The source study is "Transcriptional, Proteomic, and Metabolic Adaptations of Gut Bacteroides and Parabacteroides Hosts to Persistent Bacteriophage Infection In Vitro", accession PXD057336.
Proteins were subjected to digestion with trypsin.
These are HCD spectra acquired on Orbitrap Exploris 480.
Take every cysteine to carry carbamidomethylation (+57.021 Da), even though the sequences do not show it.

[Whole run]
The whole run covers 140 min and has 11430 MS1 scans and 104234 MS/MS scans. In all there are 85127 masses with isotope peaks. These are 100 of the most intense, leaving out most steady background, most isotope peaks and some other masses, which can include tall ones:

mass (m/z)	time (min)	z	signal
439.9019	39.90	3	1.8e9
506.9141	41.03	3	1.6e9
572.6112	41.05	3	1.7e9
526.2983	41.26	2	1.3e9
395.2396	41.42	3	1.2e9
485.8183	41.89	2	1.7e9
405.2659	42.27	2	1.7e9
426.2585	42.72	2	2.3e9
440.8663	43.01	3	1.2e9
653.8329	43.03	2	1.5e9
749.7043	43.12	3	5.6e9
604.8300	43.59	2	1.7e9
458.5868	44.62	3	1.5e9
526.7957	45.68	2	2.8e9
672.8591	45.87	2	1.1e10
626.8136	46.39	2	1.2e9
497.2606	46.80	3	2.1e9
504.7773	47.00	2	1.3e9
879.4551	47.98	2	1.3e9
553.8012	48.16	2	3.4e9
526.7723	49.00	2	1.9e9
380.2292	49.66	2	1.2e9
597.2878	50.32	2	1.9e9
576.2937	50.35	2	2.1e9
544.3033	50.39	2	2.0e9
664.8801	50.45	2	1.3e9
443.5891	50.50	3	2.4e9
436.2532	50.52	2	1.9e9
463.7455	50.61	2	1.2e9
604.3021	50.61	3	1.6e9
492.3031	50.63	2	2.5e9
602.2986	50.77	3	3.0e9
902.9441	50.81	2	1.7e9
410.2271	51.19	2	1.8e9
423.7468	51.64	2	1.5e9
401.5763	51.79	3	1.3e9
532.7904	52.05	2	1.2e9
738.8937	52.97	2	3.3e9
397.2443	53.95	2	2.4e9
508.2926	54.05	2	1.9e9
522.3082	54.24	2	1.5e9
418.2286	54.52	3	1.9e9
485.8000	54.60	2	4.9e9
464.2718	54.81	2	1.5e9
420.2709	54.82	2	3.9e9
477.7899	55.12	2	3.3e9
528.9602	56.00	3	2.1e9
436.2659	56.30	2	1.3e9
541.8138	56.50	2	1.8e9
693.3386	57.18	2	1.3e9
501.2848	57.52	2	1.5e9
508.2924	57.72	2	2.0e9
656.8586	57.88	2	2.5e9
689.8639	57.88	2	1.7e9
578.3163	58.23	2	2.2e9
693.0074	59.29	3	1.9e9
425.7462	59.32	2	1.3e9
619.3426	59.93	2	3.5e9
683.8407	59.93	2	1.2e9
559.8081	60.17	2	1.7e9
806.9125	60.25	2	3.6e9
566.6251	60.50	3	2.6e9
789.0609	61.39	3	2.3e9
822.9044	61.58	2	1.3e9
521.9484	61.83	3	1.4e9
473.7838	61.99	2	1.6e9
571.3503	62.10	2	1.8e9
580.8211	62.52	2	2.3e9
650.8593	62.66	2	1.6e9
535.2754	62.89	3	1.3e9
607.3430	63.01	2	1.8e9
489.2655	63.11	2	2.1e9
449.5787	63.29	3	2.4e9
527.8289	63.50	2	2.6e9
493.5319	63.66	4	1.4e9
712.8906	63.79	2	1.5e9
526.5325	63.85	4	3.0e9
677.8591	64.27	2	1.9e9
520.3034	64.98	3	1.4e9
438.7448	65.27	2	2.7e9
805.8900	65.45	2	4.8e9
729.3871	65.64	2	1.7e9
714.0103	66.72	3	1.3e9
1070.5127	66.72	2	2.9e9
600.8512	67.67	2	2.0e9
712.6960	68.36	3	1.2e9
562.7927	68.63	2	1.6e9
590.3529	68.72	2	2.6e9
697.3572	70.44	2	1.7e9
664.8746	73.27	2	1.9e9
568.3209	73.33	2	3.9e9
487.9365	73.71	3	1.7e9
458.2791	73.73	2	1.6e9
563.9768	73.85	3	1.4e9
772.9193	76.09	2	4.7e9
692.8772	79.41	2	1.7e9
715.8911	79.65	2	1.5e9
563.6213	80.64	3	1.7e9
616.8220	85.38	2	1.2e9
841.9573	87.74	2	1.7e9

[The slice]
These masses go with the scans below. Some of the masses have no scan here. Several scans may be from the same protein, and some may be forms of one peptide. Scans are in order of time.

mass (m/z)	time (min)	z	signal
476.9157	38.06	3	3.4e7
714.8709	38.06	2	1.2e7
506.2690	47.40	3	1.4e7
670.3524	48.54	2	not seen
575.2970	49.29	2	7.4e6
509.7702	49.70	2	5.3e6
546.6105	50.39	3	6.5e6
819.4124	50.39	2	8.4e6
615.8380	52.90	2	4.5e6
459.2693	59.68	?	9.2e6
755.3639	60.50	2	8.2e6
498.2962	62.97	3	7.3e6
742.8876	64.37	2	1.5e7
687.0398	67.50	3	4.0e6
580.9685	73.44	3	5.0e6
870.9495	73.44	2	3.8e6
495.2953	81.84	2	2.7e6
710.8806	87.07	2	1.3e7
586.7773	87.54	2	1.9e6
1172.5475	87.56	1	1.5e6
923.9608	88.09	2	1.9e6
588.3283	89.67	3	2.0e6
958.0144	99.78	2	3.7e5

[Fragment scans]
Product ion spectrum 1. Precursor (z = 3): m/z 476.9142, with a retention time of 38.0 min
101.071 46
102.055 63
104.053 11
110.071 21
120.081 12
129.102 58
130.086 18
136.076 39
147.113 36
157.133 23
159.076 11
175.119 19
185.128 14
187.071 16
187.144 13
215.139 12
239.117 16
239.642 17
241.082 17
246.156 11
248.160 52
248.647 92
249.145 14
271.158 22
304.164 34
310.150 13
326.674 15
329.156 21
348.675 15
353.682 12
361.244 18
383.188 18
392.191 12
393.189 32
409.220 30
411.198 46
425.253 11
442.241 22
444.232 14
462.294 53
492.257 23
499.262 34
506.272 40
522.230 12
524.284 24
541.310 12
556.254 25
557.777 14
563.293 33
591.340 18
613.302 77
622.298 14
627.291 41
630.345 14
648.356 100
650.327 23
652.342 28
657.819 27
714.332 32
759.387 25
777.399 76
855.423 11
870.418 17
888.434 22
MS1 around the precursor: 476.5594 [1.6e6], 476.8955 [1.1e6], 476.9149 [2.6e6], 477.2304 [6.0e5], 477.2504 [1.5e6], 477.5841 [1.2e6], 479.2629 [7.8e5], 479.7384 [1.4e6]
Peaks accounted for: 147.113 (y_1+ +K), 248.160 (y_2+ +T), 361.244 (y_3+ +L), 462.294 (y_4+ +T), 591.340 (y_5+ +E), 648.356 (y_6+ +G), 777.399 (y_7+ +E), 310.150 (b_3+ +ATH), 411.198 (b_4+ +T), 524.284 (b_5+ +I), 652.342 (b_6+ +Q), 326.674 (b_6++), 129.102 (y_1-H2O+), 130.086 (y_1-NH3+), 630.345 (y_6-H2O+), 759.387 (y_7-H2O+), 888.434 (y_8-NH3+), 444.232 (y_8-H2O++), 393.189 (b_4-H2O+), 506.272 (b_5-H2O+), 101.071 (Q immonium), 102.055 (E immonium), 110.071 (H immonium)
Potential peptides:
- ATHTIQEGETLTK	99%
Likely also present: RGDIGNTSAM[Oxidation]YAR, 3+, precursor 476.56. Ions: 175.119 (y_1+), 246.156 (y_2+), 329.156 (b_3+), 409.220 (y_3+), 442.241 (b_4+), 499.262 (b_5+), 556.254 (y_4+), 613.302 (b_6+), 627.291 (y_5+)

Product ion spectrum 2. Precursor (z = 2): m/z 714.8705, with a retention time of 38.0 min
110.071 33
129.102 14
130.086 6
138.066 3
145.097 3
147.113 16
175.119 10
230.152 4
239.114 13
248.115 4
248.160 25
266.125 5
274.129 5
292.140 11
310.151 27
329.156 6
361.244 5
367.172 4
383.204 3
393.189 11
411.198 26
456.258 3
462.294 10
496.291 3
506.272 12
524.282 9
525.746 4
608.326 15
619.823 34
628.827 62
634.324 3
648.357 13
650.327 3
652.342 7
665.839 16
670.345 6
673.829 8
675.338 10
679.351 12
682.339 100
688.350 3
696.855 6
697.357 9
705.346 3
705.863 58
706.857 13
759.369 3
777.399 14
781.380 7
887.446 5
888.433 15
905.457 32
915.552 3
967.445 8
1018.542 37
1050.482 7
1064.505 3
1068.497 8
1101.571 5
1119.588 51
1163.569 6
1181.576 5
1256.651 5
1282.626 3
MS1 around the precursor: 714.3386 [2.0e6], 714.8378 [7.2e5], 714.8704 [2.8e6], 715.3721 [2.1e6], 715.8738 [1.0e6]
Same neutral mass as scan 1, in a different charge state and at about the same time. Shared peaks include that scan's b_5+, b_6+, y_1+, y_2+, y_3+, y_4+, y_6+ and y_7+.
Peaks accounted for: 147.113 (y_1+ +K), 248.160 (y_2+ +T), 361.244 (y_3+ +L), 462.294 (y_4+ +T), 648.357 (y_6+ +GE), 777.399 (y_7+ +E), 905.457 (y_8+ +Q), 1018.542 (y_9+ +I), 1119.588 (y_10+ +T), 1256.651 (y_11+ +H), 628.827 (y_11++), 679.351 (y_12++ +T), 310.151 (b_3+ +ATH), 411.198 (b_4+ +T), 524.282 (b_5+ +I), 652.342 (b_6+ +Q), 781.380 (b_7+ +E), 967.445 (b_9+ +GE), 1068.497 (b_10+ +T), 1181.576 (b_11+ +L), 1282.626 (b_12+ +T), 129.102 (y_1-H2O+), 130.086 (y_1-NH3+), 230.152 (y_2-H2O+), 887.446 (y_8-H2O+), 888.433 (y_8-NH3+), 1101.571 (y_10-H2O+), 619.823 (y_11-H2O++), 670.345 (y_12-H2O++), 292.140 (b_3-H2O+), 393.189 (b_4-H2O+), 506.272 (b_5-H2O+), 634.324 (b_6-H2O+), 1050.482 (b_10-H2O+), 525.746 (b_10-H2O++), 1163.569 (b_11-H2O+), 145.097 (a_2+), 383.204 (a_4+), 496.291 (a_5+), 705.863 (parent-H2O++), 239.114 (internal TH), 110.071 (H immonium)
Potential peptides:
- ATHTIQEGETLTK	99%

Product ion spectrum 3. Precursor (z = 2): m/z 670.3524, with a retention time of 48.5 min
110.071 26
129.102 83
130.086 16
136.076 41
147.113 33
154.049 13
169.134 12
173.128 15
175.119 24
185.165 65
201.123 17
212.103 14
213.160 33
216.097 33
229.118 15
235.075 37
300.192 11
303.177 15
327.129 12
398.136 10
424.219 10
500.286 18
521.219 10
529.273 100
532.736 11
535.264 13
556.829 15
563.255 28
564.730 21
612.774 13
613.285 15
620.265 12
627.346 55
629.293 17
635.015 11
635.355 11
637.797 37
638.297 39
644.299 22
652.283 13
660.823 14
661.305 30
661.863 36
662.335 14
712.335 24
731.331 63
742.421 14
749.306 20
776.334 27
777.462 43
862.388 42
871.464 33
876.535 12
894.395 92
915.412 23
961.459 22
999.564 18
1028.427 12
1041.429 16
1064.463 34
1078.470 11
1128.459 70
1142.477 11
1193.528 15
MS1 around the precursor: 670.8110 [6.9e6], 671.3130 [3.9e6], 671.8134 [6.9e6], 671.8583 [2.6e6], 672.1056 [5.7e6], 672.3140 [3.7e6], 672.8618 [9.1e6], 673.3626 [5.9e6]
Peaks accounted for: 147.113 (y_1+ +K), 777.462 (y_7+), 876.535 (y_8+ +V), 212.103 (b_2+ +NP), 327.129 (b_3+ +D), 563.255 (b_5+ +HV), 129.102 (y_1-H2O+), 130.086 (y_1-NH3+), 862.388 (b_8-H2O+), 535.264 (a_5+), 110.071 (H immonium), 136.076 (Y immonium)
Potential peptides:
- NPDHVPYGTVIK	90%
Likely also present: VLSM[Oxidation]YSDPEQR, 2+, precursor 670.81. Ions: 175.119 (y_1+), 213.160 (b_2+), 300.192 (b_3+), 303.177 (y_2+), 529.273 (y_4+), 644.299 (y_5+), 731.331 (y_6+), 894.395 (y_7+), 1041.429 (y_8+), 1128.459 (y_9+)

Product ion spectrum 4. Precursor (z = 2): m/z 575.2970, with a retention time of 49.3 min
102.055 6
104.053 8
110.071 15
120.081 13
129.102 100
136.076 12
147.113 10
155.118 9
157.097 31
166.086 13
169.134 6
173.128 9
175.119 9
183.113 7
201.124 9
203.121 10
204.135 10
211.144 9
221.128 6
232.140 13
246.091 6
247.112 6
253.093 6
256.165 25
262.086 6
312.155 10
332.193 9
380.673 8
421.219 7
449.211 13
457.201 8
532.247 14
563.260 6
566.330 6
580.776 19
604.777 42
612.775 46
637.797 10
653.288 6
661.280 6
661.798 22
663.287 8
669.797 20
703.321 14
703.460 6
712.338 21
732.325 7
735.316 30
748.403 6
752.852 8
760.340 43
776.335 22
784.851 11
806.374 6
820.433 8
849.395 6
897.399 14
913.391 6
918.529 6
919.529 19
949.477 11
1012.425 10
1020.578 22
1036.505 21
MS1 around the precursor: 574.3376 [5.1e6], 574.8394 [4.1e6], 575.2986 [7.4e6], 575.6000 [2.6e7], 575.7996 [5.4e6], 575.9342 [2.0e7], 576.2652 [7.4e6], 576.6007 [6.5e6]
Peaks accounted for: 147.113 (y_1+ +K), 204.135 (y_2+ +G), 332.193 (y_3+ +Q), 820.433 (y_7+), 949.477 (y_8+ +E), 1036.505 (y_9+ +S), 201.124 (b_2+ +IS), 129.102 (y_1-H2O+), 183.113 (b_2-H2O+), 312.155 (b_3-H2O+), 173.128 (a_2+), 102.055 (E immonium), 120.081 (F immonium)
Potential peptides:
- ISENNFIQGK	90%
Likely also present: GVVM[Oxidation]NPVDHPMGGGEGR, 3+, precursor 575.60. Ions: 157.097 (b_2+), 175.119 (y_1+), 232.140 (y_2+), 256.165 (b_3+), 532.247 (y_6+), 663.287 (y_7+), 760.340 (y_8+), 897.399 (y_9+), 1012.425 (y_10+)

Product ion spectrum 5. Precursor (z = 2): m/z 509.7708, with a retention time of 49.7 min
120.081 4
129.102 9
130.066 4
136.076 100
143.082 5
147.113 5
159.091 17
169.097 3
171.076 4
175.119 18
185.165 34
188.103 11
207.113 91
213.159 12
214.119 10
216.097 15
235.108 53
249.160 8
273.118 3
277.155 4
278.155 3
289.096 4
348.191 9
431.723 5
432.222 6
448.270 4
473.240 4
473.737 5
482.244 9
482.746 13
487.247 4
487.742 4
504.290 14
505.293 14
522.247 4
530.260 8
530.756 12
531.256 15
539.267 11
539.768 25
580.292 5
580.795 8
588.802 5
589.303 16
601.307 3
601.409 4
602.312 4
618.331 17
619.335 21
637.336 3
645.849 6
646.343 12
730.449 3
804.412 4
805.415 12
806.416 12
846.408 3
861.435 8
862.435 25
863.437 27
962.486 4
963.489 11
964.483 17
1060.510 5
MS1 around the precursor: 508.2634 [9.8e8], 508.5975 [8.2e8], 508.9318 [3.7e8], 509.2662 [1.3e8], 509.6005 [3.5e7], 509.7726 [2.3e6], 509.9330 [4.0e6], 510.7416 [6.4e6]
Peaks accounted for: 175.119 (y_1+ +R), 601.409 (y_5+), 730.449 (y_6+ +E), 289.096 (b_3+ +CGA)
Potential peptides:
- CGAEVIITR	90%
Likely also present: AYLVNTGWNGSGKR, 3+, precursor 508.26. Ions: 235.108 (b_2+), 348.191 (b_3+), 504.290 (y_5+), 618.331 (y_6+), 804.412 (y_7+), 861.435 (y_8+), 962.486 (y_9+)

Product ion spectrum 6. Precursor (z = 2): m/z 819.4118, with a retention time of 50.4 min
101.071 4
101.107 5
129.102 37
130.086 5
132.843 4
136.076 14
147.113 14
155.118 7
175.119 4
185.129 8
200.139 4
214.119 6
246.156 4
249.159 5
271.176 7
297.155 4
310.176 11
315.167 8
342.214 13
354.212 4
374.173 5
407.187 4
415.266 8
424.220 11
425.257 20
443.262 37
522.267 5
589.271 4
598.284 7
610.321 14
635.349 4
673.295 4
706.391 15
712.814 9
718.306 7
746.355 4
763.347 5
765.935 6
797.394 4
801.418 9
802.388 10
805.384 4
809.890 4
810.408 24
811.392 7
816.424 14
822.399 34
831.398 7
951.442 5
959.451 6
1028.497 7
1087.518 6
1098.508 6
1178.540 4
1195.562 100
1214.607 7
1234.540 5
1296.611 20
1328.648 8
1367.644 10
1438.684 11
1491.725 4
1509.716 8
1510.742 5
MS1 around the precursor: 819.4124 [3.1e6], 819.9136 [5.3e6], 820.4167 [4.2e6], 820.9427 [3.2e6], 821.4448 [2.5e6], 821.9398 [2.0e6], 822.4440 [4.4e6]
Peaks accounted for: 147.113 (y_1+ +K), 310.176 (y_2+ +Y), 424.220 (y_3+ +N), 610.321 (y_5+ +SV), 822.399 (y_7+ +PD), 951.442 (y_8+ +E), 1098.508 (y_9+ +F), 1195.562 (y_10+ +P), 598.284 (y_10++), 1296.611 (y_11+ +T), 1367.644 (y_12+ +A), 1438.684 (y_13+ +A), 1509.716 (y_14+ +A), 200.139 (b_2+ +KA), 271.176 (b_3+ +A), 342.214 (b_4+ +A), 443.262 (b_5+ +T), 816.424 (b_8+ +PFE), 1028.497 (b_10+ +PD), 1214.607 (b_12+ +SV), 1328.648 (b_13+ +N), 746.355 (b_14++ +Y), 129.102 (y_1-H2O+), 130.086 (y_1-NH3+), 1178.540 (y_10-NH3+), 101.107 (a_1+), 415.266 (a_5+), 810.408 (parent-H2O++), 214.119 (internal VN), 315.167 (internal AAAT), 374.173 (internal PFE), 136.076 (Y immonium)
Potential peptides:
- KAAATPFEPDSVNYK	99%

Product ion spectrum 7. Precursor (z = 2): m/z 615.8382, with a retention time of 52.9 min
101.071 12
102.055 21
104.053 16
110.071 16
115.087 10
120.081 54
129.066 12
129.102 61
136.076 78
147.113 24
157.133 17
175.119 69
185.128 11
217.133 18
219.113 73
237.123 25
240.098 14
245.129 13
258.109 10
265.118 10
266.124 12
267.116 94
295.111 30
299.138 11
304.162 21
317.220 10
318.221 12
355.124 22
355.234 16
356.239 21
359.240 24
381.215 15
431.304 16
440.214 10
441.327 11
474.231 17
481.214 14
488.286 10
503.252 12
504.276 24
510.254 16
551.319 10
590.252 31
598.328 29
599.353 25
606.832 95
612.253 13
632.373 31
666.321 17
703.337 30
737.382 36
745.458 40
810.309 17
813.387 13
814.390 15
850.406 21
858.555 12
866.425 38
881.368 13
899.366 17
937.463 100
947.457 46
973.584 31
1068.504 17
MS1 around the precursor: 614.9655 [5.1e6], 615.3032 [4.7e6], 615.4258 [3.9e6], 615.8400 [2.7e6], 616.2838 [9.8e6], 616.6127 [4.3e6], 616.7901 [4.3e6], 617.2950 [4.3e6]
Peaks accounted for: 175.119 (y_1+ +R), 504.276 (y_4+ +EVT), 632.373 (y_5+ +K), 745.458 (y_6+ +L), 551.319 (y_9++ +QDI), 258.109 (b_2+ +EQ), 240.098 (b_2-H2O+), 355.124 (b_3-H2O+), 102.055 (a_1+), 606.832 (parent-H2O++), 101.071 (Q immonium)
Potential peptides:
- EQDILKEVTR	99%
Likely also present: HQSQMESAPFLGNDER, 3+, precursor 615.94. Ions: 266.124 (b_2+), 304.162 (y_2+), 481.214 (b_4+), 590.252 (y_5+), 612.253 (b_5+), 703.337 (y_6+), 850.406 (y_7+), 899.366 (b_8+), 947.457 (y_8+)

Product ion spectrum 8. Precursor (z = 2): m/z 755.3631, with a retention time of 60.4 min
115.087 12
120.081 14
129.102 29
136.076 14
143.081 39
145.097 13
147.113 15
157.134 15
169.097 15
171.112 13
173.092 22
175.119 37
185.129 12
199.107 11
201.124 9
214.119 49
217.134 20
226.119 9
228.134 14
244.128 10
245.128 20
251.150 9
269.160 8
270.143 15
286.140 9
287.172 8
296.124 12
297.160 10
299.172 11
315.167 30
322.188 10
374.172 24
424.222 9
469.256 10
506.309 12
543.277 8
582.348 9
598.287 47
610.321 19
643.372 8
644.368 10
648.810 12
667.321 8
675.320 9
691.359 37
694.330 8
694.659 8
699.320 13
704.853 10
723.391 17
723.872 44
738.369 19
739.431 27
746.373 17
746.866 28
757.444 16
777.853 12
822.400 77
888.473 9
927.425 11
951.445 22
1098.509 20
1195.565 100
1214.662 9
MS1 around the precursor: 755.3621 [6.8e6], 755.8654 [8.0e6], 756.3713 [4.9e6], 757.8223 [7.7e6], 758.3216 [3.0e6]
Against scan 6, this peptide measures about 128.10 Da lighter. Recurring here: that scan's y_1+, y_3+, y_5+, y_7+, y_8+, y_9+, y_10+ and y_10++. Moved by the same mass: that scan's b_3+ to 143.081 (b_2+ here), b_4+ to 214.119 (b_3+ here), b_5+ to 315.167 (b_4+ here).
Peaks accounted for: 147.113 (y_1+ +K), 424.222 (y_3+ +NY), 610.321 (y_5+ +SV), 822.400 (y_7+ +PD), 951.445 (y_8+ +E), 1098.509 (y_9+ +F), 1195.565 (y_10+ +P), 598.287 (y_10++), 648.810 (y_11++ +T), 143.081 (b_2+ +AA), 214.119 (b_3+ +A), 315.167 (b_4+ +T), 129.102 (y_1-H2O+), 675.320 (y_12-H2O++), 297.160 (b_4-H2O+), 115.087 (a_2+), 287.172 (a_4+), 145.097 (internal AT-CO), 171.112 (internal TP-CO), 173.092 (internal AT), 199.107 (internal TP), 217.134 (internal PF-CO), 226.119 (internal AAT-H2O), 244.128 (internal AAT), 245.128 (internal PF), 270.143 (internal ATP), 374.172 (internal PFE), 120.081 (F immonium), 136.076 (Y immonium)
Potential peptides:
- AAATPFEPDSVNYK	99%

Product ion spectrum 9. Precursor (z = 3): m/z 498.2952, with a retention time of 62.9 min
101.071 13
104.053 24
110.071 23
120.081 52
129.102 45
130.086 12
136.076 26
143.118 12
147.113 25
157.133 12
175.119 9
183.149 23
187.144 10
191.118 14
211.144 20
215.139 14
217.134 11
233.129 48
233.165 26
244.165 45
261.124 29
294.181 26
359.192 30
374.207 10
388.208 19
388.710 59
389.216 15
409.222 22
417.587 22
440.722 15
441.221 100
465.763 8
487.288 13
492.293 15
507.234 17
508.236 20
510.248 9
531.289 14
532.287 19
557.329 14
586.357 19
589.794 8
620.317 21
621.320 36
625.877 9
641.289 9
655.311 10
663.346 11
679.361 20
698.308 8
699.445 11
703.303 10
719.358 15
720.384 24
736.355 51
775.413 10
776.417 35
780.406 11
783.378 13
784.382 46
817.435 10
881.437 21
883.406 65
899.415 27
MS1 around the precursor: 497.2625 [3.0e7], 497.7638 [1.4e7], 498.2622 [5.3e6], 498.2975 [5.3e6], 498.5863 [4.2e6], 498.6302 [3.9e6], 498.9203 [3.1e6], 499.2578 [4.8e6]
Peaks accounted for: 147.113 (y_1+ +K), 359.192 (y_3+ +PD), 487.288 (y_4+ +K), 586.357 (y_5+ +V), 699.445 (y_6+ +L), 625.877 (y_11++), 417.587 (y_11+++), 129.102 (y_1-H2O+), 130.086 (y_1-NH3+), 663.346 (b_6-H2O+), 215.139 (a_2+), 492.293 (parent-H2O+++), 110.071 (H immonium)
Potential peptides:
- EIHITSLLVKPDK	98%
Likely also present: LPYLANM[Oxidation]R, 2+, precursor 497.26. Ions: 175.119 (y_1+), 211.144 (b_2+), 374.207 (b_3+), 507.234 (y_4+), 620.317 (y_5+), 783.378 (y_6+)

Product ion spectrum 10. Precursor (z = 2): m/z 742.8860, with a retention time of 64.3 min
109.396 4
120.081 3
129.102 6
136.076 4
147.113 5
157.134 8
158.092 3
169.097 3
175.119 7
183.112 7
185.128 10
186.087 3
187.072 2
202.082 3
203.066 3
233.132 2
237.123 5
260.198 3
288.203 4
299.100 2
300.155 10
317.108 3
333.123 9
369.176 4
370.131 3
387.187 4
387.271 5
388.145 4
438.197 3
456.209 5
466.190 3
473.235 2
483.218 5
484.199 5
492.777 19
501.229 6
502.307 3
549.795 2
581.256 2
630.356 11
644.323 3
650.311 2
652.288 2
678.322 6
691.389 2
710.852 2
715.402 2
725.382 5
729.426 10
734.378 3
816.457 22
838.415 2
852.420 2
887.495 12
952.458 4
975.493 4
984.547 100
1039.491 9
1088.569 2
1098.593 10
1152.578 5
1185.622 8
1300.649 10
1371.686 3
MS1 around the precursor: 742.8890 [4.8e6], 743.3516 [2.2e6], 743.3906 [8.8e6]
Peaks accounted for: 175.119 (y_1+ +R), 288.203 (y_2+ +L), 387.271 (y_3+ +V), 630.356 (y_5+ +QD), 729.426 (y_6+ +V), 816.457 (y_7+ +S), 887.495 (y_8+ +A), 984.547 (y_9+ +P), 492.777 (y_9++), 1098.593 (y_10+ +N), 549.795 (y_10++), 1185.622 (y_11+ +S), 1300.649 (y_12+ +D), 1371.686 (y_13+ +A), 185.128 (b_2+ +IA), 300.155 (b_3+ +D), 387.187 (b_4+ +S), 501.229 (b_5+ +N), 158.092 (y_1-NH3+), 369.176 (b_4-H2O+), 483.218 (b_5-H2O+), 484.199 (b_5-NH3+), 581.256 (b_6-NH3+), 652.288 (b_7-NH3+), 157.134 (a_2+), 473.235 (a_5+), 734.378 (parent-NH3++), 169.097 (internal PA), 187.072 (internal AD), 202.082 (internal SN), 203.066 (internal DS), 299.100 (internal DSN-H2O), 317.108 (internal DSN), 388.145 (internal ADSN)
Potential peptides:
- IADSNPASVQDVLR	99%

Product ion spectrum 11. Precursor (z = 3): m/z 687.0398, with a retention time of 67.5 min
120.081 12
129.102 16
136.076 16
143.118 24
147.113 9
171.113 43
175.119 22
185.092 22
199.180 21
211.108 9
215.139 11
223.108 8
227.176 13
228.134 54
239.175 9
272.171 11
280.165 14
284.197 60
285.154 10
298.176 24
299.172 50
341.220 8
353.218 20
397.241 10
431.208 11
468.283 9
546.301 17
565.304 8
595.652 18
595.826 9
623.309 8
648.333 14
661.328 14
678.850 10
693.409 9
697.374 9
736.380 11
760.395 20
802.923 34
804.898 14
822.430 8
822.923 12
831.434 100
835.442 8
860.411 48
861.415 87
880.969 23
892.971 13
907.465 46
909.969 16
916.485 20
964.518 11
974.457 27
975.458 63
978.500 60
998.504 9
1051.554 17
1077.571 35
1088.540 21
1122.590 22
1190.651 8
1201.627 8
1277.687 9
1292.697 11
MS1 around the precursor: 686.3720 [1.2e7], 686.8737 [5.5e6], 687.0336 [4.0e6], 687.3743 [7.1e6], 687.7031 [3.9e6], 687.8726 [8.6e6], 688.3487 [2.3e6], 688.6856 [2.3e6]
Peaks accounted for: 175.119 (y_1+ +R), 565.304 (y_4+ +LYN), 693.409 (y_5+ +K), 964.518 (y_8+ +GVD), 1051.554 (y_9+ +S), 1122.590 (y_10+ +A), 1292.697 (y_12+ +GL), 697.374 (y_13++ +T), 802.923 (y_15++ +PN), 831.434 (y_16++ +G), 880.969 (y_17++ +V), 916.485 (y_18++ +A), 228.134 (b_2+ +LN), 299.172 (b_3+ +A), 822.430 (y_16-H2O++), 822.923 (y_16-NH3++), 211.108 (b_2-NH3+), 1077.571 (b_12-H2O+), 285.154 (internal NAV), 136.076 (Y immonium)
Potential peptides:
- LNAVGPNTGLASGVDKLYNR	90%
Likely also present: AVLINPDGSLTDR, 2+, precursor 685.87. Ions: 171.113 (b_2+), 284.197 (b_3+), 648.333 (y_6+), 860.411 (y_8+), 974.457 (y_9+)

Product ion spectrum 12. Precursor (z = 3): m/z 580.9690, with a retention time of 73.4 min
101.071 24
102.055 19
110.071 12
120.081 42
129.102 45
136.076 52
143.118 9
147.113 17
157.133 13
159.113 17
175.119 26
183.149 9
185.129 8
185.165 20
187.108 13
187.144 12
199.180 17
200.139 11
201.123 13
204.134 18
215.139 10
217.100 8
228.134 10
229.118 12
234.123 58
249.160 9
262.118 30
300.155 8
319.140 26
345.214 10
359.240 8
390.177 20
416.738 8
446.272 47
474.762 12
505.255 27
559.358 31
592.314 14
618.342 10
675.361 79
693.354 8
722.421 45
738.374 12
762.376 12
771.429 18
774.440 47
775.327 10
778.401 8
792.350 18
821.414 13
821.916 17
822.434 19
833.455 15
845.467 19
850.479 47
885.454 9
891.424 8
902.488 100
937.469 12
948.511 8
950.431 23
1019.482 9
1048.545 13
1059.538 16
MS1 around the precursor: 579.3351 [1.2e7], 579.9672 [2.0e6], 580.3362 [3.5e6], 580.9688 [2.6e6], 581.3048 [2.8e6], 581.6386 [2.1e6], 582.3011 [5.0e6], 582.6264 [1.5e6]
Peaks accounted for: 175.119 (y_1+ +R), 359.240 (y_3+ +AL), 446.272 (y_4+ +S), 559.358 (y_5+ +L), 722.421 (y_6+ +Y), 850.479 (y_7+ +Q), 200.139 (b_2+ +AK), 792.350 (b_7+), 891.424 (b_8+ +V), 1019.482 (b_9+ +Q), 833.455 (y_7-NH3+), 416.738 (y_7-H2O++), 762.376 (y_13-H2O++), 775.327 (b_7-NH3+), 101.071 (Q immonium), 102.055 (E immonium), 120.081 (F immonium), 136.076 (Y immonium)
Potential peptides:
- AKDFENSVQYLSALR	99%

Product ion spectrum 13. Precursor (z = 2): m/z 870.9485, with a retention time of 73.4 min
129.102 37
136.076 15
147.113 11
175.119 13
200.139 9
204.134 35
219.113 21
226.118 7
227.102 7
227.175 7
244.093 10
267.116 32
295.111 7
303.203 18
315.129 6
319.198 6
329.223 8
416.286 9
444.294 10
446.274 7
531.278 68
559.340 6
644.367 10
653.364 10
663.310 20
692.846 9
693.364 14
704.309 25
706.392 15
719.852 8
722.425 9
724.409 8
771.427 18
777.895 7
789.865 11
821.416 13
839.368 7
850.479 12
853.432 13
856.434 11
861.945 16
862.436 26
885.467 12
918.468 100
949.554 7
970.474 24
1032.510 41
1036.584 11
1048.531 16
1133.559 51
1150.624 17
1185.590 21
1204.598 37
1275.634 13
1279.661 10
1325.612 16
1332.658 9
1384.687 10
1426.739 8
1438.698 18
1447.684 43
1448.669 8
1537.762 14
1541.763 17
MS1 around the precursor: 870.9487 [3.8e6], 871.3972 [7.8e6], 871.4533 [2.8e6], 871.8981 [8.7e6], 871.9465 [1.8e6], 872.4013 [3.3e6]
Same neutral mass as scan 12, at another charge and at about the same time. Recurring here: that scan's b_2+, y_1+, y_4+, y_6+ and y_7+.
Peaks accounted for: 175.119 (y_1+ +R), 446.274 (y_4+ +SAL), 722.425 (y_6+ +YL), 850.479 (y_7+ +Q), 949.554 (y_8+ +V), 1036.584 (y_9+ +S), 1150.624 (y_10+ +N), 1279.661 (y_11+ +E), 1426.739 (y_12+ +F), 1541.763 (y_13+ +D), 200.139 (b_2+ +AK), 861.945 (parent-H2O++), 862.436 (parent-NH3++), 136.076 (Y immonium)
Potential peptides:
- AKDFENSVQYLSALR	99%

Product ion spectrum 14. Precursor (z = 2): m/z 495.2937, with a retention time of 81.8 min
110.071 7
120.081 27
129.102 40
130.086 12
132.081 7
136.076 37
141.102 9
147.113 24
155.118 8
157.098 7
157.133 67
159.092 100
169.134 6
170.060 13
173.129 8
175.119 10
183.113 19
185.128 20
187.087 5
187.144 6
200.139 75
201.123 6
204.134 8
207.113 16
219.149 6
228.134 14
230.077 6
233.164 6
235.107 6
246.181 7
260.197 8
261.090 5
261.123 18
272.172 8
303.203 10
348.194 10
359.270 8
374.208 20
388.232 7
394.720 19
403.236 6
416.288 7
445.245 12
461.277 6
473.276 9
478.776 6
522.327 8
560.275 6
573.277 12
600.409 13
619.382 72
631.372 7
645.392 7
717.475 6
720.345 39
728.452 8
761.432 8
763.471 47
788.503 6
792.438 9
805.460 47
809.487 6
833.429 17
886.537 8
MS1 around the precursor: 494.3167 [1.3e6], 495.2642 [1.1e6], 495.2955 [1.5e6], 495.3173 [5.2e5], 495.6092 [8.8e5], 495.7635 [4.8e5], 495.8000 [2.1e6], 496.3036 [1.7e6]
Peaks accounted for: 147.113 (y_1+ +K), 246.181 (y_2+ +V), 522.327 (y_4+ +YI), 619.382 (y_5+ +P), 805.460 (y_6+ +W), 403.236 (y_6++), 185.128 (b_2+ +AL), 129.102 (y_1-H2O+), 130.086 (y_1-NH3+), 394.720 (y_6-NH3++), 157.133 (a_2+), 261.123 (internal PY), 374.208 (internal PYI), 473.276 (internal PYIV), 136.076 (Y immonium), 159.092 (W immonium)
Potential peptides:
- ALWPYIVK	99%

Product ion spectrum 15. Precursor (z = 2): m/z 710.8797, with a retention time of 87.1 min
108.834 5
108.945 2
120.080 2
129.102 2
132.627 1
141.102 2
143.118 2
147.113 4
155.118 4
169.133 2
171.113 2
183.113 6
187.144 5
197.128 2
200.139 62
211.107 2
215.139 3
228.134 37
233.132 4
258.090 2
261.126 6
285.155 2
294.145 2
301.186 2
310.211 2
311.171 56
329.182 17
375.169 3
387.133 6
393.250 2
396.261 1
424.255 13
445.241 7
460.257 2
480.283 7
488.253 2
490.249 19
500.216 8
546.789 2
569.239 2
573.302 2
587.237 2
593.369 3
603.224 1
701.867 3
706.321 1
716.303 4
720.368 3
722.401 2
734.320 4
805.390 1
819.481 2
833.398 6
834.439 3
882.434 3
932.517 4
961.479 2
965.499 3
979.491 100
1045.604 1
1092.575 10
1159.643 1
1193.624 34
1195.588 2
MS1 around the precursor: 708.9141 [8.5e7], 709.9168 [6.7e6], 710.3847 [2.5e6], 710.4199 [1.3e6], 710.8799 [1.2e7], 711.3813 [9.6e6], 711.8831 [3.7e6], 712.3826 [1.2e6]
Peaks accounted for: 147.113 (y_1+ +K), 393.250 (y_3+ +FV), 480.283 (y_4+ +S), 593.369 (y_5+ +I), 722.401 (y_6+ +E), 882.434 (y_7+ +C), 979.491 (y_8+ +P), 490.249 (y_8++), 1092.575 (y_9+ +I), 546.789 (y_9++), 1193.624 (y_10+ +T), 228.134 (b_2+ +NI), 329.182 (b_3+ +T), 129.102 (y_1-H2O+), 961.479 (y_8-H2O+), 211.107 (b_2-NH3+), 311.171 (b_3-H2O+), 424.255 (b_4-H2O+), 200.139 (a_2+), 301.186 (a_3+), 701.867 (parent-H2O++), 187.144 (internal IT-CO), 197.128 (internal IT-H2O), 215.139 (internal IT), 258.090 (internal PC), 387.133 (internal PCE), 500.216 (internal IPCE), 734.320 (internal PCEISF), 120.080 (F immonium)
Potential peptides:
- NITIPCEISFVK	99%

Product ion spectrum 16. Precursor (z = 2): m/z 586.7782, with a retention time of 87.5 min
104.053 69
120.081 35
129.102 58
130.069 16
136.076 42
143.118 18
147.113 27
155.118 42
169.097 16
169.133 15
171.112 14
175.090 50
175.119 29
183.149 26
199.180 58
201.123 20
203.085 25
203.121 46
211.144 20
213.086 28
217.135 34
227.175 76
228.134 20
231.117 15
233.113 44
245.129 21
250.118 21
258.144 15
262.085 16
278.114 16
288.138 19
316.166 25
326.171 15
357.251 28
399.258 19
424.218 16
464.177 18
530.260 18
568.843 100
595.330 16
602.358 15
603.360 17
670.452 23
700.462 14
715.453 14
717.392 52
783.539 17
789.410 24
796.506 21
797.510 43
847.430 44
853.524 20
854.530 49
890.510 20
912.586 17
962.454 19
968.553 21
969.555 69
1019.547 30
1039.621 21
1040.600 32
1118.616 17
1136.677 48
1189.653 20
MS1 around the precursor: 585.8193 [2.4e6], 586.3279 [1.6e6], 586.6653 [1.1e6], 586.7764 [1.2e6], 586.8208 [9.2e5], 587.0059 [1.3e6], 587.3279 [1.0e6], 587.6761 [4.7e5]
Peaks accounted for: 233.113 (y_2+ +VD), 278.114 (b_2+ +NY), 464.177 (b_4+ +AD), 250.118 (a_2+), 136.076 (Y immonium)
Potential peptides:
- NYADIYTVVD	90%
Likely also present: ILVPFAVESSLSGVGKR, 3+, precursor 587.01. Ions: 175.119 (y_1+), 227.175 (b_2+), 603.360 (y_6+), 890.510 (y_9+), 1019.547 (y_10+), 1118.616 (y_11+), 1189.653 (y_12+)

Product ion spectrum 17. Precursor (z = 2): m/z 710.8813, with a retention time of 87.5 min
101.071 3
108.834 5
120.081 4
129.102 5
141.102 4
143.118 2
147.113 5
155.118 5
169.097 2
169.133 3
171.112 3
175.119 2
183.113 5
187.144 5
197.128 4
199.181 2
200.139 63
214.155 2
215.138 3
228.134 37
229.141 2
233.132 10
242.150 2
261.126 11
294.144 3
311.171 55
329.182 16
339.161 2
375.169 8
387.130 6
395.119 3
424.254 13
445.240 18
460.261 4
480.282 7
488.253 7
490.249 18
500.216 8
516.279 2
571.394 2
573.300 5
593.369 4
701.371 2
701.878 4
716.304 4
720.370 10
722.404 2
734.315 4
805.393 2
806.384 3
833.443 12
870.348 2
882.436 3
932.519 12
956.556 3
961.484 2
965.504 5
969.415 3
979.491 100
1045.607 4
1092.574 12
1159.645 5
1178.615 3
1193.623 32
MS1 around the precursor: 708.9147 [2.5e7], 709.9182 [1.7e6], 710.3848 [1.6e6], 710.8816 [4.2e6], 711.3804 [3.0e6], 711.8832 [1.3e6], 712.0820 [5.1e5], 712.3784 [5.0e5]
Same precursor as scan 15 and at about the same time. The peaks in common include scan 15's y_4+, y_5+, y_6+, y_7+, y_8+, y_8++, y_9+ and y_10+.
Peaks accounted for: 147.113 (y_1+ +K), 480.282 (y_4+ +SFV), 593.369 (y_5+ +I), 722.404 (y_6+ +E), 882.436 (y_7+ +C), 979.491 (y_8+ +P), 490.249 (y_8++), 1092.574 (y_9+ +I), 1193.623 (y_10+ +T), 228.134 (b_2+ +NI), 329.182 (b_3+ +T), 129.102 (y_1-H2O+), 961.484 (y_8-H2O+), 311.171 (b_3-H2O+), 424.254 (b_4-H2O+), 200.139 (a_2+), 701.878 (parent-H2O++), 187.144 (internal IT-CO), 197.128 (internal IT-H2O), 215.138 (internal IT), 387.130 (internal PCE), 500.216 (internal IPCE), 734.315 (internal PCEISF), 120.081 (F immonium)
Potential peptides:
- NITIPCEISFVK	99%
Likely also present: M[Oxidation]LNIVIFGAPGSGK, 2+, precursor 710.39. Ions: 261.126 (b_2+), 375.169 (b_3+), 445.240 (y_5+), 488.253 (b_4+), 516.279 (y_6+), 573.300 (y_7+), 720.370 (y_8+), 932.519 (y_10+), 1045.607 (y_11+), 1159.645 (y_12+)

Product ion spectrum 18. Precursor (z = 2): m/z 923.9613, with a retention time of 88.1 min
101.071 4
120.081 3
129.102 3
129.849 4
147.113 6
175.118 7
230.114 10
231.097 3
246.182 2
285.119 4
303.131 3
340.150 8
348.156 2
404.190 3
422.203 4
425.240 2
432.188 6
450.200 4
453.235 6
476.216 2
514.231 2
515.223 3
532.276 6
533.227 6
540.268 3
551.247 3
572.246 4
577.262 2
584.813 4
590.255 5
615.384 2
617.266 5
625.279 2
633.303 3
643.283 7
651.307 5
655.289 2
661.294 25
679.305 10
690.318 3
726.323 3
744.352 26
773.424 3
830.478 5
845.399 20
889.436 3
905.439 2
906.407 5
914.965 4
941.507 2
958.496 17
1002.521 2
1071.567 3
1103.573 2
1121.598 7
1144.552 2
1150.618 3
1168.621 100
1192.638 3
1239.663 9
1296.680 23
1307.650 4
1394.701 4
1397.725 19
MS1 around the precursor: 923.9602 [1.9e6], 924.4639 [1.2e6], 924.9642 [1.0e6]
Peaks accounted for: 175.118 (y_1+ +R), 532.276 (y_4+ +ELD), 744.352 (y_6+ +PD), 845.399 (y_7+ +T), 1071.567 (y_9+ +IL), 1168.621 (y_10+ +P), 584.813 (y_10++), 1239.663 (y_11+ +A), 1296.680 (y_12+ +G), 1397.725 (y_13+ +T), 303.131 (b_4+), 450.200 (b_5+ +F), 551.247 (b_6+ +T), 679.305 (b_8+ +GA), 889.436 (b_10+ +PI), 1002.521 (b_11+ +L), 1103.573 (b_12+ +T), 1150.618 (y_10-H2O+), 285.119 (b_4-H2O+), 432.188 (b_5-H2O+), 590.255 (b_7-H2O+), 661.294 (b_8-H2O+), 422.203 (a_5+), 651.307 (a_8+), 914.965 (parent-H2O++), 230.114 (internal TGA), 120.081 (F immonium)
Potential peptides:
- SGTGFTGAPILTPDELDR	99%

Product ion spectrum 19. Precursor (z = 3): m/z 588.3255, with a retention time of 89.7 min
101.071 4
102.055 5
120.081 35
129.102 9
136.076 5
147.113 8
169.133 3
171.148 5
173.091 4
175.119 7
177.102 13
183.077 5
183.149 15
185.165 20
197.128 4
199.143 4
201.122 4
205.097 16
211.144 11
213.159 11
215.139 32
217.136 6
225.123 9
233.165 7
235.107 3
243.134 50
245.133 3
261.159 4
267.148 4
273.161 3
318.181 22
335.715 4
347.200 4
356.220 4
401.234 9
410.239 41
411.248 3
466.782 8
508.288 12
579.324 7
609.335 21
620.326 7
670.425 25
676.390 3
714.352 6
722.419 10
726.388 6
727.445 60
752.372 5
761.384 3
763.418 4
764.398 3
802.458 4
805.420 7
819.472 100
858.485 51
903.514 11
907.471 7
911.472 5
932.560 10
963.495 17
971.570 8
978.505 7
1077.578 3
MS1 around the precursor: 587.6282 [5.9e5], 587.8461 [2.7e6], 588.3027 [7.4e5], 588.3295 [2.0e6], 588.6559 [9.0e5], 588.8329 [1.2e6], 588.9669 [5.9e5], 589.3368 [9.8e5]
Peaks accounted for: 147.113 (y_1+ +K), 802.458 (y_7+), 903.514 (y_8+ +T), 213.159 (b_2+ +VL), 761.384 (b_7+), 129.102 (y_1-H2O+), 185.165 (a_2+), 101.071 (Q immonium), 102.055 (E immonium), 136.076 (Y immonium)
Potential peptides:
- VLEAYNAVTEQLATIK	90%
Likely also present: ELLPLTGYIR, 2+, precursor 587.85. Ions: 175.119 (y_1+), 243.134 (b_2+), 356.220 (b_3+), 508.288 (y_4+), 609.335 (y_5+), 722.419 (y_6+), 819.472 (y_7+), 932.560 (y_8+)

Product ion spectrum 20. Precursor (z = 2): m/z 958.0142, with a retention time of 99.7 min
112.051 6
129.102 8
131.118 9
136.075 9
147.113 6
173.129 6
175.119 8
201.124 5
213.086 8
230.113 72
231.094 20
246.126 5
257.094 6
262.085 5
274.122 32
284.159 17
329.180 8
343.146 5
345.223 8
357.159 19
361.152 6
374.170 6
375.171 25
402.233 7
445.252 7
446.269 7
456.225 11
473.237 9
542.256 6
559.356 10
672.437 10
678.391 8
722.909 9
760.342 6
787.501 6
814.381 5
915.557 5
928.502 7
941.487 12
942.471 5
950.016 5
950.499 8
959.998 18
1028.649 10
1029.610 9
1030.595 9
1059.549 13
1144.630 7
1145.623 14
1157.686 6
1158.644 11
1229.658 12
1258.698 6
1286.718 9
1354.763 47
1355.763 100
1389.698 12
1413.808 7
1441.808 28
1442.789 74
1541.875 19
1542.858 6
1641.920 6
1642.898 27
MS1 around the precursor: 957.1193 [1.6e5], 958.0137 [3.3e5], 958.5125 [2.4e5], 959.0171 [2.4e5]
Peaks accounted for: 175.119 (y_1+ +R), 345.223 (y_3+ +GI), 446.269 (y_4+ +T), 559.356 (y_5+ +L), 672.437 (y_6+ +I), 1029.610 (y_9+ +EEV), 1144.630 (y_10+ +D), 1354.763 (y_12+ +PI), 1441.808 (y_13+ +S), 1641.920 (y_15+ +TV), 274.122 (b_2+ +IC), 375.171 (b_3+ +T), 357.159 (b_3-H2O+), 456.225 (b_4-H2O+), 246.126 (a_2+), 284.159 (internal VSP), 343.146 (internal CTV-H2O), 361.152 (internal CTV)
Potential peptides:
- ICTVSPIDEEVILTGIR	99%

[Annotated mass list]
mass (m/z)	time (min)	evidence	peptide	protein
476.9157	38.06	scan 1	ATHTIQEGETLTK	LysM domain protein (A0A139KQK8)
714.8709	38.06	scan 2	ATHTIQEGETLTK	LysM domain protein (A0A139KQK8)
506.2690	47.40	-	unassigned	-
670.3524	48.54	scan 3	NPDHVPYGTVIK	LysM domain protein (A0A139KQK8)
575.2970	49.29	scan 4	ISENNFIQGK	Transporter (A0A3E4L0Y0)
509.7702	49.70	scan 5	CGAEVIITR	PIN domain-containing protein (A0A642CX04)
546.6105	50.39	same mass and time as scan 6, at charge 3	KAAATPFEPDSVNYK	LysM domain protein (A0A139KQK8)
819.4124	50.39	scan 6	KAAATPFEPDSVNYK	LysM domain protein (A0A139KQK8)
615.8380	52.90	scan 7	EQDILKEVTR	hpt
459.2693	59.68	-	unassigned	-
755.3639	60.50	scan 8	AAATPFEPDSVNYK	LysM domain protein (A0A139KQK8)
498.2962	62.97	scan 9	EIHITSLLVKPDK	hpt
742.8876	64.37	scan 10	IADSNPASVQDVLR	TonB dependent receptor (A0A6N2VQE4)
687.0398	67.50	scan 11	LNAVGPNTGLASGVDKLYNR	TonB dependent receptor (A0A6N2VQE4)
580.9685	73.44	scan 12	AKDFENSVQYLSALR	PIN domain-containing protein (A0A642CX04)
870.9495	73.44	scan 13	AKDFENSVQYLSALR	PIN domain-containing protein (A0A642CX04)
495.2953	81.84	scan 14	ALWPYIVK	LysM domain protein (A0A139KQK8)
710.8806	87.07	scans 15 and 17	NITIPCEISFVK	hpt
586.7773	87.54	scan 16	NYADIYTVVD	hpt
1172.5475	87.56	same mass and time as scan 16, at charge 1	NYADIYTVVD	hpt
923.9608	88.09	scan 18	SGTGFTGAPILTPDELDR	Chondroitin sulfate ABC exolyase (A0A6N2X0B8)
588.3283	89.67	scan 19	VLEAYNAVTEQLATIK	Transporter (A0A3E4L0Y0)
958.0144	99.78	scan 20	ICTVSPIDEEVILTGIR	PIN domain-containing protein (A0A642CX04)

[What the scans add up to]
- Scans 1, 2, 3, 6, 8 and 14: 5 peptides of LysM domain protein (HMPREF2531_04930, A0A139KQK8, Bacteroides intestinalis). These scans cover residues 396-410, 416-428, 438-445 and 453-464 of its 471 residues.
- Scans 4 and 19: 2 peptides of Transporter (DWX27_05970, A0A3E4L0Y0, Bacteroides intestinalis). These scans cover residues 194-209 and 224-233 of its 279 residues.
- Scans 5, 12, 13 and 20: 3 peptides of PIN domain-containing protein (F3B37_06445, A0A642CX04, Bacteroides intestinalis). These scans cover residues 77-93 and 96-119 of its 142 residues.
- Scans 7, 9, 15, 16 and 17: 4 peptides of Hypoxanthine phosphoribosyltransferase (hpt, A0A412PAZ2, Bacteroides intestinalis). These scans cover residues 17-26, 59-70, 125-137 and 169-178 of its 178 residues.
- Scans 10 and 11: 2 peptides of TonB dependent receptor (BILFYP9_02692, A0A6N2VQE4, Bacteroides intestinalis). These scans cover residues 144-157 and 1015-1034 of its 1099 residues.